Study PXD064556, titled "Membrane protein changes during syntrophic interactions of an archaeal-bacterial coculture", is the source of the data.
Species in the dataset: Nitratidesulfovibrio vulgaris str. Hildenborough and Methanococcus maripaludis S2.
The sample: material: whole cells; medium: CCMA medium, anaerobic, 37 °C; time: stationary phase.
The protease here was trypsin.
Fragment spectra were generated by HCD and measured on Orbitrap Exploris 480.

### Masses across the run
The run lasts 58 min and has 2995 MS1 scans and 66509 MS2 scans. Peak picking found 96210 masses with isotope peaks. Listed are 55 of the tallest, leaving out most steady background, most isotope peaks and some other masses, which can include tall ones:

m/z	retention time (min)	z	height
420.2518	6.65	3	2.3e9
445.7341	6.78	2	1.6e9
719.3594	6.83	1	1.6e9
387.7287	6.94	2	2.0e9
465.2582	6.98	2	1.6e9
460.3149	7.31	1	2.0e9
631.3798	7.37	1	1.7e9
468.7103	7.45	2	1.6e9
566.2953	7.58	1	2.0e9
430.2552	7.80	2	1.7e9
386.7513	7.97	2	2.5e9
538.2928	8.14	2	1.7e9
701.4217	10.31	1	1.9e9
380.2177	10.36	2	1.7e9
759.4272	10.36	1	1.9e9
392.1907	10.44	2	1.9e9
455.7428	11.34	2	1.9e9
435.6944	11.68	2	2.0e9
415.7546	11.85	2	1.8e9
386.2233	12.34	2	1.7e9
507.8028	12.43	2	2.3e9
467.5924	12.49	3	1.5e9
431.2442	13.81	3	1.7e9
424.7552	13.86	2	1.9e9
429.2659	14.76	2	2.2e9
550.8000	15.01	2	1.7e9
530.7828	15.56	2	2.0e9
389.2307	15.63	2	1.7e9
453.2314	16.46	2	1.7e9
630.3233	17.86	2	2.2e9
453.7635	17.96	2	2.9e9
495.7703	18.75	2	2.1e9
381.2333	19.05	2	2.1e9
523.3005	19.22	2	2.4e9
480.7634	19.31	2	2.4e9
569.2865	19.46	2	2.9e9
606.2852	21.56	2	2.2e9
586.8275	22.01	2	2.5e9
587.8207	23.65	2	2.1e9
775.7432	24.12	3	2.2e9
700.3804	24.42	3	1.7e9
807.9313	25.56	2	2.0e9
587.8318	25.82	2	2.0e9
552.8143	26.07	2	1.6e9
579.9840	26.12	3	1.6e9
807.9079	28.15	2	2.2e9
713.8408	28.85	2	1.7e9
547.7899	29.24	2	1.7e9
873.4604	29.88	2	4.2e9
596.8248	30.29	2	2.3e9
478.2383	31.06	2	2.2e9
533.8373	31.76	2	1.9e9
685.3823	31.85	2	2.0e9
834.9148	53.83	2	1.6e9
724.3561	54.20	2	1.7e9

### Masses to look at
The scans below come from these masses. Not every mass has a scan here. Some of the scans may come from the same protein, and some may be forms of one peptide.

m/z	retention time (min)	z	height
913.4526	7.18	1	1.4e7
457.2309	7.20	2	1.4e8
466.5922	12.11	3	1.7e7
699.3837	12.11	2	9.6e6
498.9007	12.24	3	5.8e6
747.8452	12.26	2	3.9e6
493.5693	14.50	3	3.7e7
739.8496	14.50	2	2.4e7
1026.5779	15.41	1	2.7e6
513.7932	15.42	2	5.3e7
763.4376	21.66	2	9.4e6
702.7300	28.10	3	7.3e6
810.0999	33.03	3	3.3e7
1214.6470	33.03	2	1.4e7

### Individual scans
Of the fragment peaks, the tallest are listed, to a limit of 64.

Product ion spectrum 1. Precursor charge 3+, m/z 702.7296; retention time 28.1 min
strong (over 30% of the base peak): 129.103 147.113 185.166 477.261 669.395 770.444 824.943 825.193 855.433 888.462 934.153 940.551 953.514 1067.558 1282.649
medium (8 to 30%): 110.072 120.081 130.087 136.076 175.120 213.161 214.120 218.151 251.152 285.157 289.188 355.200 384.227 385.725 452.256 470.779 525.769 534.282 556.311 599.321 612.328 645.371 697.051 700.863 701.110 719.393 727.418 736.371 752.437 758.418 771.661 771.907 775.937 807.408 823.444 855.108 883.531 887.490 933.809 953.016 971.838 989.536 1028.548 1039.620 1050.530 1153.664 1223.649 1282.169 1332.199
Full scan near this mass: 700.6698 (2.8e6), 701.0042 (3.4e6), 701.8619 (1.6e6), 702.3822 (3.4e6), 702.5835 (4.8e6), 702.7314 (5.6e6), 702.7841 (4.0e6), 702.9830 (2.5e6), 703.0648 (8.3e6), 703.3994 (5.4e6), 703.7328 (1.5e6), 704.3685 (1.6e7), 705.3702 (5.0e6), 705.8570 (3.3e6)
Peptide: KGQEIITIGVNPEKFYAAK
Est. probability: 99%
Protein: Large ribosomal subunit protein uL16 (rpl10e, Q6LXR0, Methanococcus maripaludis)
Fragment ions: 120.081 -> imm F; 129.103 -> y(1)-H2O+; 130.087 -> y(1)-NH3+; 136.076 -> imm Y; 147.113 -> y(1)+; 214.120 -> VN internal; 218.151 -> y(2)+; 289.188 -> y(3)+; 355.200 -> PEK internal; 384.227 -> IGVN internal; 385.725 -> b(7)++; 452.256 -> y(4)+; 470.779 -> b(9)++; 477.261 -> y(8)++; 525.769 -> y(9)-NH3++; 534.282 -> y(9)++; 556.311 -> b(5)+; 599.321 -> y(5)+; 612.328 -> y(11)++; 669.395 -> b(6)+; 697.051 -> precursor-NH3+++; 719.393 -> y(13)++; 727.418 -> y(6)+; 736.371 -> PEKFYA internal; 752.437 -> b(7)-H2O+; 770.444 -> b(7)+; 775.937 -> y(14)++; 883.531 -> b(8)+; 940.551 -> b(9)+; 953.514 -> y(8)+; 989.536 -> y(18)++; 1039.620 -> b(10)+; 1050.530 -> y(9)-NH3+; 1067.558 -> y(9)+; 1153.664 -> b(11)+; 1223.649 -> y(11)+

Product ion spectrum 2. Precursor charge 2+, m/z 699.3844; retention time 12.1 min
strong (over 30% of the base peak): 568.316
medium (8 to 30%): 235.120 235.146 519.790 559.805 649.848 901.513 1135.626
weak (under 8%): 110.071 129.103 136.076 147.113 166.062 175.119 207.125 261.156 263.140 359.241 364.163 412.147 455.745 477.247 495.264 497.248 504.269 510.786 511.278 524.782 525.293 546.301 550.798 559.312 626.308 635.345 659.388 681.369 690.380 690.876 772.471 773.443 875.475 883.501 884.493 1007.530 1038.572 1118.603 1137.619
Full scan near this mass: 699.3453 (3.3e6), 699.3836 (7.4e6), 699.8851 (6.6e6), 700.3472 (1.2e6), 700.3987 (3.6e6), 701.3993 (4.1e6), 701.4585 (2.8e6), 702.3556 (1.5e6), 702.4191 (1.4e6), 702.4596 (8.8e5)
Peptide: VYPHEILRENK
Est. probability: 99%
Protein: Large ribosomal subunit protein uL16 (rpl10e, Q6LXR0, Methanococcus maripaludis)
Fragment ions: 110.071 -> imm H; 129.103 -> y(1)-H2O+; 136.076 -> imm Y; 147.113 -> y(1)+; 207.125 -> PH-CO internal; 235.120 -> PH internal; 235.146 -> a(2)+; 261.156 -> y(2)+; 263.140 -> b(2)+; 364.163 -> PHE internal; 477.247 -> PHEI internal; 497.248 -> b(4)+; 510.786 -> y(8)-H2O++; 511.278 -> y(8)-NH3++; 519.790 -> y(8)++; 546.301 -> y(4)+; 559.312 -> y(9)-H2O++; 559.805 -> y(9)-NH3++; 568.316 -> y(9)++; 649.848 -> y(10)++; 659.388 -> y(5)+; 690.380 -> precursor-H2O++; 690.876 -> precursor-NH3++; 772.471 -> y(6)+; 883.501 -> y(7)-H2O+; 884.493 -> y(7)-NH3+; 901.513 -> y(7)+; 1038.572 -> y(8)+; 1118.603 -> y(9)-NH3+; 1135.626 -> y(9)+; 1137.619 -> b(9)+

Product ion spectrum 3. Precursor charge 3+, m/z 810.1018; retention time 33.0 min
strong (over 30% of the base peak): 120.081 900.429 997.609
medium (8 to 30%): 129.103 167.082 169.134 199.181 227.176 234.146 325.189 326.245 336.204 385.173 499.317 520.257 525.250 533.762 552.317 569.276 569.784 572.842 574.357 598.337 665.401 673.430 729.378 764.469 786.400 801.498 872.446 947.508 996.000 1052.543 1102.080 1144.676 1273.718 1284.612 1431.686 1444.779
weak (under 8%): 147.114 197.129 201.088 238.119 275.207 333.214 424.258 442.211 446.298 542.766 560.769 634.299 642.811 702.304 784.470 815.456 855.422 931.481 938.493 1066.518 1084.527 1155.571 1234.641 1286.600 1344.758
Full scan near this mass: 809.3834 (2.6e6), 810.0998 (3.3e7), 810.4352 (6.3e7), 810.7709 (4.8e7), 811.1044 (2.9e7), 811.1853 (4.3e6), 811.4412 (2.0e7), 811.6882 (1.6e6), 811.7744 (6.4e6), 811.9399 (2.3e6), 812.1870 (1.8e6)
Peptide: VVHYVMGNPSAEFPVQVQLVSK
Est. probability: 99%
Protein: Large ribosomal subunit protein uL16 (rpl10e, Q6LXR0, Methanococcus maripaludis)
Fragment ions: 120.081 -> imm F; 129.103 -> y(1)-H2O+; 147.114 -> y(1)+; 169.134 -> PV-CO internal; 197.129 -> PV internal; 201.088 -> AE internal; 234.146 -> y(2)+; 325.189 -> PVQ internal; 333.214 -> y(3)+; 336.204 -> b(3)+; 385.173 -> PSAE internal; 424.258 -> PVQV internal; 442.211 -> b(8)-NH3++; 446.298 -> y(4)+; 533.762 -> b(10)-H2O++; 542.766 -> b(10)++; 552.317 -> PVQVQ internal; 569.276 -> b(11)-H2O++; 572.842 -> y(10)++; 574.357 -> y(5)+; 598.337 -> b(5)+; 634.299 -> b(12)-NH3++; 642.811 -> b(12)++; 665.401 -> PVQVQL internal; 673.430 -> y(6)+; 729.378 -> b(6)+; 786.400 -> b(7)+; 997.609 -> y(9)+; 1066.518 -> b(10)-H2O+; 1084.527 -> b(10)+; 1144.676 -> y(10)+; 1155.571 -> b(11)+; 1273.718 -> y(11)+; 1284.612 -> b(12)+; 1344.758 -> y(12)+; 1431.686 -> b(13)+
Probable second peptide in the scan: LIVLDMDGKPIGMVTEDDIVKK, charge 3, m/z 810.45; its peaks: 227.176 -> b(2)+; 275.207 -> y(2)+; 326.245 -> b(3)+; 947.508 -> y(8)+; 1234.641 -> y(11)+; 1444.779 -> y(13)+

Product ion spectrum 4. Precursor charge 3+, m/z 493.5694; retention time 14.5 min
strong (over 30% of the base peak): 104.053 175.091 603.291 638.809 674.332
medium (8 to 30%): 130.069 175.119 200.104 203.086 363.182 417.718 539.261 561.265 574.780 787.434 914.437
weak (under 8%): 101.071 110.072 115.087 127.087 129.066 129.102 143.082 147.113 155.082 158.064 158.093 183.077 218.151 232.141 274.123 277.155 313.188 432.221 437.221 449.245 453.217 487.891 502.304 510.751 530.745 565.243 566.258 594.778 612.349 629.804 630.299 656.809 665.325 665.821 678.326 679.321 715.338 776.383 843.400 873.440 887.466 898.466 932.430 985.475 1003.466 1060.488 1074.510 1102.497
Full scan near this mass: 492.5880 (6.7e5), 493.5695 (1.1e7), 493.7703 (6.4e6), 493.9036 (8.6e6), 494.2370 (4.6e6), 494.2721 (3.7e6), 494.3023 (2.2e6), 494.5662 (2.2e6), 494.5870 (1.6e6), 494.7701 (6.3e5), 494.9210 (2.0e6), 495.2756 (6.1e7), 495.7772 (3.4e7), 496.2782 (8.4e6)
Peptide: MAAGAGADRISDGMR
Est. probability: 99%
Protein: Large ribosomal subunit protein uL16 (rpl10e, Q6LXR0, Methanococcus maripaludis)
Fragment ions: 101.071 -> AG-CO internal; 104.053 -> imm M; 115.087 -> AA-CO internal; 129.066 -> AG internal; 143.082 -> AA internal; 158.093 -> y(1)-NH3+; 175.091 -> a(2)+; 175.119 -> y(1)+; 203.086 -> b(2)+; 274.123 -> b(3)+; 363.182 -> y(3)+; 417.718 -> y(7)++; 487.891 -> precursor-NH3+++; 510.751 -> y(9)++; 530.745 -> y(10)-NH3++; 539.261 -> y(10)++; 565.243 -> y(5)+; 574.780 -> y(11)++; 594.778 -> y(12)-NH3++; 603.291 -> y(12)++; 629.804 -> y(13)-H2O++; 630.299 -> y(13)-NH3++; 638.809 -> y(13)++; 665.325 -> y(14)-H2O++; 665.821 -> y(14)-NH3++; 674.332 -> y(14)++; 678.326 -> y(6)+; 932.430 -> y(8)-NH3+; 1003.466 -> y(9)-NH3+; 1060.488 -> y(10)-NH3+
Probable second peptide in the scan: AQILEAEGR, charge 2, m/z 493.77; its peaks: 200.104 -> b(2)+; 232.141 -> y(2)+; 313.188 -> b(3)+; 432.221 -> y(4)+; 561.265 -> y(5)+; 787.434 -> y(7)+

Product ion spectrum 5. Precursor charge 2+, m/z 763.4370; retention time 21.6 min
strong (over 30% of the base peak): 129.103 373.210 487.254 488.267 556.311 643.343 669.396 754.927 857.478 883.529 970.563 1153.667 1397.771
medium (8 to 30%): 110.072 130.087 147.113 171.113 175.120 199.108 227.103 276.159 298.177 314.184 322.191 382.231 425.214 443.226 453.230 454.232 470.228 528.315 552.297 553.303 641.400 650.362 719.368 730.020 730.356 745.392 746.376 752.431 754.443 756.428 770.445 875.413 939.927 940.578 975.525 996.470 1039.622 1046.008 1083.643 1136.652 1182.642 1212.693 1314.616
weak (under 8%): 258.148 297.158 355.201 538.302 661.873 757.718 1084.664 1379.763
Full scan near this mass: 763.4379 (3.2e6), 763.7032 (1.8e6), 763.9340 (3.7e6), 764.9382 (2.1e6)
Against scan 1, this peptide measures about 580.31 Da lighter. Shared peaks include that scan's b(5)+, b(6)+, b(7)+, b(8)+, b(10)+, b(11)+ and y(1)+. Shifted by that mass: that scan's y(8)+ to 373.210 (y(3)+ here), y(9)+ to 487.254 (y(4)+ here), y(11)+ to 643.343 (y(6)+ here).
Peptide: KGQEIITIGVNPEK
Est. probability: 99%
Protein: Large ribosomal subunit protein uL16 (rpl10e, Q6LXR0, Methanococcus maripaludis)
Fragment ions: 129.103 -> y(1)-H2O+; 130.087 -> y(1)-NH3+; 147.113 -> y(1)+; 171.113 -> IG internal; 199.108 -> PE-CO internal; 227.103 -> PE internal; 258.148 -> y(2)-H2O+; 276.159 -> y(2)+; 297.158 -> b(3)-NH3+; 314.184 -> b(3)+; 355.201 -> y(3)-H2O+; 373.210 -> y(3)+; 425.214 -> b(4)-H2O+; 443.226 -> b(4)+; 470.228 -> y(4)-NH3+; 487.254 -> y(4)+; 528.315 -> a(5)+; 538.302 -> b(5)-H2O+; 556.311 -> b(5)+; 641.400 -> a(6)+; 643.343 -> y(6)+; 661.873 -> y(12)-H2O++; 669.396 -> b(6)+; 752.431 -> b(7)-H2O+; 754.927 -> precursor-NH3++; 756.428 -> y(7)+; 770.445 -> b(7)+; 857.478 -> y(8)+; 883.529 -> b(8)+; 970.563 -> y(9)+; 1039.622 -> b(10)+; 1083.643 -> y(10)+; 1153.667 -> b(11)+; 1212.693 -> y(11)+; 1379.763 -> b(13)+; 1397.771 -> y(13)+

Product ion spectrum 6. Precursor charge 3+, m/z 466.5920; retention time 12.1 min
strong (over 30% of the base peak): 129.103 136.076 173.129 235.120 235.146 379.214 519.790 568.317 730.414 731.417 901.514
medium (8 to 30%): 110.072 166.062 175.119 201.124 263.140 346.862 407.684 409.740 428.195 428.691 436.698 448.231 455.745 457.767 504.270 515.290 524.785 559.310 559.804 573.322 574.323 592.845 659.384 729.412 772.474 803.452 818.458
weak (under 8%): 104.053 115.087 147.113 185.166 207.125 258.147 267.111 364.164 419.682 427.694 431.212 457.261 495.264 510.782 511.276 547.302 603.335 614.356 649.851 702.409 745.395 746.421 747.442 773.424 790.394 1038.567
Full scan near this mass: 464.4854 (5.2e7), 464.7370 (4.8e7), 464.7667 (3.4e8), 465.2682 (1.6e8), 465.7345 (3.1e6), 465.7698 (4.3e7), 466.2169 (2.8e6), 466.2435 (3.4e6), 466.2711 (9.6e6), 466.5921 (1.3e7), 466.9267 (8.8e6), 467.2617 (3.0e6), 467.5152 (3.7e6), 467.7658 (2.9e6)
The same neutral mass as scan 2, in a different charge state and at about the same time. The peaks in common include that scan's y(1)+, y(5)+, y(6)+, y(7)+, y(8)+, y(8)++, y(9)++ and y(10)++.
Peptide: VYPHEILRENK
Est. probability: 99%
Protein: Large ribosomal subunit protein uL16 (rpl10e, Q6LXR0, Methanococcus maripaludis)
Fragment ions: 110.072 -> imm H; 129.103 -> y(1)-H2O+; 136.076 -> imm Y; 147.113 -> y(1)+; 207.125 -> PH-CO internal; 235.120 -> PH internal; 235.146 -> a(2)+; 263.140 -> b(2)+; 267.111 -> HE internal; 346.862 -> y(8)+++; 364.164 -> PHE internal; 379.214 -> y(9)+++; 510.782 -> y(8)-H2O++; 511.276 -> y(8)-NH3++; 519.790 -> y(8)++; 559.310 -> y(9)-H2O++; 559.804 -> y(9)-NH3++; 568.317 -> y(9)++; 649.851 -> y(10)++; 659.384 -> y(5)+; 772.474 -> y(6)+; 901.514 -> y(7)+; 1038.567 -> y(8)+

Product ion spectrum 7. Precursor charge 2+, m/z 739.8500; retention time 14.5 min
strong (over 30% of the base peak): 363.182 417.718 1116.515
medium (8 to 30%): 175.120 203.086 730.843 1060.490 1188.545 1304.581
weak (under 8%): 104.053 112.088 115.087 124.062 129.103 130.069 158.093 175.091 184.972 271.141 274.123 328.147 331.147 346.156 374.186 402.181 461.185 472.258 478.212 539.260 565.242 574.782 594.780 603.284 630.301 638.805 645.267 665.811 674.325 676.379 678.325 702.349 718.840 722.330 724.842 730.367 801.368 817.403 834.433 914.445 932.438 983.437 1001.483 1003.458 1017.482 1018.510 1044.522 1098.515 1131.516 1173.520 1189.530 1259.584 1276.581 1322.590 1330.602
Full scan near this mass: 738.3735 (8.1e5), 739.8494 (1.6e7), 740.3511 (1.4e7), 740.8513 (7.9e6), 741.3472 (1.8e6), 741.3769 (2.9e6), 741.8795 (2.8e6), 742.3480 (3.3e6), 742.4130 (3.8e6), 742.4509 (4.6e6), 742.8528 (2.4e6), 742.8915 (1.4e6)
The same neutral mass as scan 4, in a different charge state and at about the same time. Shared peaks include that scan's y(5)+, y(6)+, y(7)++, y(10)++, y(11)++, y(12)++, y(13)++ and y(14)++.
Peptide: MAAGAGADRISDGMR
Est. probability: 99%
Protein: Large ribosomal subunit protein uL16 (rpl10e, Q6LXR0, Methanococcus maripaludis)
Fragment ions: 104.053 -> imm M; 112.088 -> imm R-NH3; 158.093 -> y(1)-NH3+; 175.091 -> a(2)+; 175.120 -> y(1)+; 203.086 -> b(2)+; 271.141 -> AAGA internal; 274.123 -> b(3)+; 331.147 -> b(4)+; 346.156 -> y(3)-NH3+; 363.182 -> y(3)+; 374.186 -> a(5)+; 402.181 -> b(5)+; 417.718 -> y(7)++; 461.185 -> y(4)-NH3+; 478.212 -> y(4)+; 539.260 -> y(10)++; 565.242 -> y(5)+; 574.782 -> y(11)++; 594.780 -> y(12)-NH3++; 603.284 -> y(12)++; 630.301 -> y(13)-NH3++; 638.805 -> y(13)++; 645.267 -> b(8)+; 665.811 -> y(14)-NH3++; 674.325 -> y(14)++; 678.325 -> y(6)+; 730.843 -> precursor-H2O++; 801.368 -> b(9)+; 817.403 -> y(7)-NH3+; 834.433 -> y(7)+; 914.445 -> b(10)+; 932.438 -> y(8)-NH3+; 1001.483 -> b(11)+; 1003.458 -> y(9)-NH3+; 1060.490 -> y(10)-NH3+; 1098.515 -> b(12)-H2O+; 1116.515 -> b(12)+; 1131.516 -> y(11)-NH3+; 1173.520 -> b(13)+; 1188.545 -> y(12)-NH3+; 1259.584 -> y(13)-NH3+; 1276.581 -> a(14)+; 1304.581 -> b(14)+; 1330.602 -> y(14)-NH3+

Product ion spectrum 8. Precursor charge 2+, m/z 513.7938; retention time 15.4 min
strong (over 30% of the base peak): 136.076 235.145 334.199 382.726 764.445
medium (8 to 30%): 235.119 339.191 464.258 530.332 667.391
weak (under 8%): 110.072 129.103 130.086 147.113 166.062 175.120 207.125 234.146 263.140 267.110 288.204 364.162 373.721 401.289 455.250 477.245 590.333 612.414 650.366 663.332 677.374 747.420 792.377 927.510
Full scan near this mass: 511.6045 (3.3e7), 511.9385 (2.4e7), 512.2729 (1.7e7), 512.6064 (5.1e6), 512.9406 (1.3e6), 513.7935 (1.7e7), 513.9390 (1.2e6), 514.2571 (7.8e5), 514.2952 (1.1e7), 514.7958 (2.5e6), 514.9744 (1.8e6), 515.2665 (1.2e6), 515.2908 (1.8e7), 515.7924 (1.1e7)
Compared with scan 6, the neutral mass is about 371.18 Da lighter. The peaks in common include scan 6's b(2)+. Shifted by that mass, divided by the ion's charge: scan 6's y(5)+ to 288.204 (y(2)+ here), y(6)+ to 401.289 (y(3)+ here), y(7)+ to 530.332 (y(4)+ here), y(8)+ to 667.391 (y(5)+ here), y(8)++ to 334.199 (y(5)++ here).
Peptide: VYPHEILR
Est. probability: 99%
Protein: Large ribosomal subunit protein uL16 (rpl10e, Q6LXR0, Methanococcus maripaludis)
Fragment ions: 110.072 -> imm H; 136.076 -> imm Y; 175.120 -> y(1)+; 207.125 -> PH-CO internal; 235.119 -> PH internal; 235.145 -> a(2)+; 263.140 -> b(2)+; 267.110 -> HE internal; 288.204 -> y(2)+; 334.199 -> y(5)++; 364.162 -> PHE internal; 373.721 -> y(6)-H2O++; 382.726 -> y(6)++; 401.289 -> y(3)+; 455.250 -> y(7)-H2O++; 464.258 -> y(7)++; 477.245 -> PHEI internal; 530.332 -> y(4)+; 590.333 -> PHEIL internal; 650.366 -> y(5)-NH3+; 667.391 -> y(5)+; 747.420 -> y(6)-NH3+; 764.445 -> y(6)+; 927.510 -> y(7)+

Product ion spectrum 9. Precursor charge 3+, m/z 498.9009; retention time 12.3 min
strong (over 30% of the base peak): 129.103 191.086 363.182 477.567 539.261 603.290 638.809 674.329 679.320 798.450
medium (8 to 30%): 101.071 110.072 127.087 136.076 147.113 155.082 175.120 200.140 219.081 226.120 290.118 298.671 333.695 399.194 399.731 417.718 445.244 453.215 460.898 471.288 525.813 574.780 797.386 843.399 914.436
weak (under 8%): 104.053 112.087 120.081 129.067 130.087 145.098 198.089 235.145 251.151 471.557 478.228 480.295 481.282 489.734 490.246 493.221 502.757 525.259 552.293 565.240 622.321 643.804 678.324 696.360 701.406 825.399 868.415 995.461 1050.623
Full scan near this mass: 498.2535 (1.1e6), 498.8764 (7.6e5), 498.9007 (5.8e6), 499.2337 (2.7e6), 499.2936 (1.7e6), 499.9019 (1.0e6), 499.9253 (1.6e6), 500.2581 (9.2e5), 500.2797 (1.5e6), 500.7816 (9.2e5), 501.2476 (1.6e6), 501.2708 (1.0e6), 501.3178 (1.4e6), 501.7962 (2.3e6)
Compared with scan 4, the neutral mass is about 15.99 Da heavier. Recurring here: that scan's y(5)+, y(6)+, y(7)++, y(10)++, y(11)++, y(12)++, y(13)++ and y(14)++. Shifted by that mass: that scan's b(2)+ to 219.081, b(3)+ to 290.118.
Peptide: M(+15.99)AAGAGADRISDGMR
Est. probability: 99%
Protein: Large ribosomal subunit protein uL16 (rpl10e, Q6LXR0, Methanococcus maripaludis)
Fragment ions: 101.071 -> AG-CO internal; 104.053 -> imm M; 112.087 -> imm R-NH3; 129.067 -> AG internal; 155.082 -> b(2)-CH4SO+; 175.120 -> y(1)+; 191.086 -> a(2)+; 219.081 -> b(2)+; 226.120 -> b(3)-CH4SO+; 290.118 -> b(3)+; 363.182 -> y(3)+; 417.718 -> y(7)++; 477.567 -> precursor-CH4SO+++; 493.221 -> precursor-NH3+++; 539.261 -> y(10)++; 565.240 -> y(5)+; 574.780 -> y(11)++; 603.290 -> y(12)++; 638.809 -> y(13)++; 674.329 -> y(14)++; 678.324 -> y(6)+

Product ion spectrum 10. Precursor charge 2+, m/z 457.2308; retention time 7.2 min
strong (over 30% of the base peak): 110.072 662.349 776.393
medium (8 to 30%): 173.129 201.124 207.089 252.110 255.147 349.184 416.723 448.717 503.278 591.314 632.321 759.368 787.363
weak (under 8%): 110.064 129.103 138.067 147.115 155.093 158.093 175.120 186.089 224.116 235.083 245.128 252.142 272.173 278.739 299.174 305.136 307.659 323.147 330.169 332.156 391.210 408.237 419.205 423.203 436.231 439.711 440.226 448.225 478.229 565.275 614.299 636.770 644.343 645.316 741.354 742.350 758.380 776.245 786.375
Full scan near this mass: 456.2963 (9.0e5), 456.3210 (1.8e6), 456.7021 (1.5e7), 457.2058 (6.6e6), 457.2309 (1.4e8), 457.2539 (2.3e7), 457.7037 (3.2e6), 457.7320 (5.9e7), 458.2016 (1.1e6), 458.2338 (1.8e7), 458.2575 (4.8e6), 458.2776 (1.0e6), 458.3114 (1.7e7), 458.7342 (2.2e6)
Peptide: HNALESSR
Est. probability: 99%
Protein: Large ribosomal subunit protein uL16 (rpl10e, Q6LXR0, Methanococcus maripaludis)
Fragment ions: 110.072 -> imm H; 158.093 -> y(1)-NH3+; 175.120 -> y(1)+; 186.089 -> NA internal; 224.116 -> a(2)+; 235.083 -> b(2)-NH3+; 245.128 -> y(2)-NH3+; 252.110 -> b(2)+; 299.174 -> NAL internal; 305.136 -> b(3)-H2O+; 323.147 -> b(3)+; 330.169 -> LES internal; 332.156 -> y(3)-NH3+; 349.184 -> y(3)+; 408.237 -> a(4)+; 419.205 -> b(4)-NH3+; 436.231 -> b(4)+; 448.225 -> precursor-H2O++; 448.717 -> precursor-NH3++; 478.229 -> y(4)+; 565.275 -> b(5)+; 591.314 -> y(5)+; 644.343 -> y(6)-H2O+; 662.349 -> y(6)+; 758.380 -> y(7)-H2O+; 759.368 -> y(7)-NH3+; 776.393 -> y(7)+

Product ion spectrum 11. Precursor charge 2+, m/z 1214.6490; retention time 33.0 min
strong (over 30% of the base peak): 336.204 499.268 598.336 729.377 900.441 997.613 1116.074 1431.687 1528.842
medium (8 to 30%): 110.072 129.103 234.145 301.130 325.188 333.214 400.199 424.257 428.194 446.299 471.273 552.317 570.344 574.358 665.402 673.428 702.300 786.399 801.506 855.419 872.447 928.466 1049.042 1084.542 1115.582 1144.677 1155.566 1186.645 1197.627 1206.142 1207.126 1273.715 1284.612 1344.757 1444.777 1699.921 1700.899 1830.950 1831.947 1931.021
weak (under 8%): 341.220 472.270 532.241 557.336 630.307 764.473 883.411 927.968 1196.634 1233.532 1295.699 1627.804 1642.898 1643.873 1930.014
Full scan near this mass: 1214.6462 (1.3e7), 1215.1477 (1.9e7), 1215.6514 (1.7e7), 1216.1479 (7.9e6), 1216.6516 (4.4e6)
The same neutral mass as scan 3, in a different charge state and at about the same time. The peaks in common include scan 3's y(3)+, y(4)+, y(5)+, y(6)+, y(9)+, y(10)+, y(11)+ and y(12)+.
Peptide: VVHYVMGNPSAEFPVQVQLVSK
Est. probability: 99%
Protein: Large ribosomal subunit protein uL16 (rpl10e, Q6LXR0, Methanococcus maripaludis)
Fragment ions: 110.072 -> imm H; 129.103 -> y(1)-H2O+; 234.145 -> y(2)+; 301.130 -> HY internal; 325.188 -> PVQ internal; 333.214 -> y(3)+; 336.204 -> b(3)+; 341.220 -> VQL internal; 400.199 -> VHY internal; 424.257 -> PVQV internal; 446.299 -> y(4)+; 471.273 -> a(4)+; 499.268 -> b(4)+; 532.241 -> PSAEF internal; 552.317 -> PVQVQ internal; 557.336 -> y(5)-NH3+; 570.344 -> a(5)+; 574.358 -> y(5)+; 598.336 -> b(5)+; 665.402 -> PVQVQL internal; 673.428 -> y(6)+; 729.377 -> b(6)+; 786.399 -> b(7)+; 872.447 -> a(8)+; 883.411 -> b(8)-NH3+; 900.441 -> b(8)+; 927.968 -> b(17)++; 928.466 -> b(17)++ isotope; 997.613 -> y(9)+; 1115.582 -> y(20)++; 1116.074 -> y(20)++ isotope; 1144.677 -> y(10)+; 1155.566 -> b(11)+; 1273.715 -> y(11)+; 1284.612 -> b(12)+; 1344.757 -> y(12)+; 1431.687 -> b(13)+; 1528.842 -> y(14)+; 1627.804 -> b(15)+; 1642.898 -> y(15)+; 1699.921 -> y(16)+; 1830.950 -> y(17)+; 1831.947 -> y(17)+ isotope; 1930.014 -> y(18)+; 1931.021 -> y(18)+ isotope

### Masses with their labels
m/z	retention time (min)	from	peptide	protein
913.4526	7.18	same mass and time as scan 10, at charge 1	HNALESSR	rpl10e
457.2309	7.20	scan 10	HNALESSR	rpl10e
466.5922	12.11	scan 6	VYPHEILRENK	rpl10e
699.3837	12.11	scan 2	VYPHEILRENK	rpl10e
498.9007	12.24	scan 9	M(+15.99)AAGAGADRISDGMR	rpl10e
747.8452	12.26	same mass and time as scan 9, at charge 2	M(+15.99)AAGAGADRISDGMR	rpl10e
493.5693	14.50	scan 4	MAAGAGADRISDGMR	rpl10e
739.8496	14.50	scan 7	MAAGAGADRISDGMR	rpl10e
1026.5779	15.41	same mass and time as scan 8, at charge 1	VYPHEILR	rpl10e
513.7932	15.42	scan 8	VYPHEILR	rpl10e
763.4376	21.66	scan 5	KGQEIITIGVNPEK	rpl10e
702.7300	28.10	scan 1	KGQEIITIGVNPEKFYAAK	rpl10e
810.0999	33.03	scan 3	VVHYVMGNPSAEFPVQVQLVSK	rpl10e
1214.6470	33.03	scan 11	VVHYVMGNPSAEFPVQVQLVSK	rpl10e

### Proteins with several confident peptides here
- Scans 1, 2, 3, 4, 5, 6, 7, 8, 9, 10 and 11: 7 peptides of Large ribosomal subunit protein uL16 (rpl10e, Q6LXR0, Methanococcus maripaludis). These scans cover residues 31-52, 59-66, 88-113 and 128-146 of its 173 residues.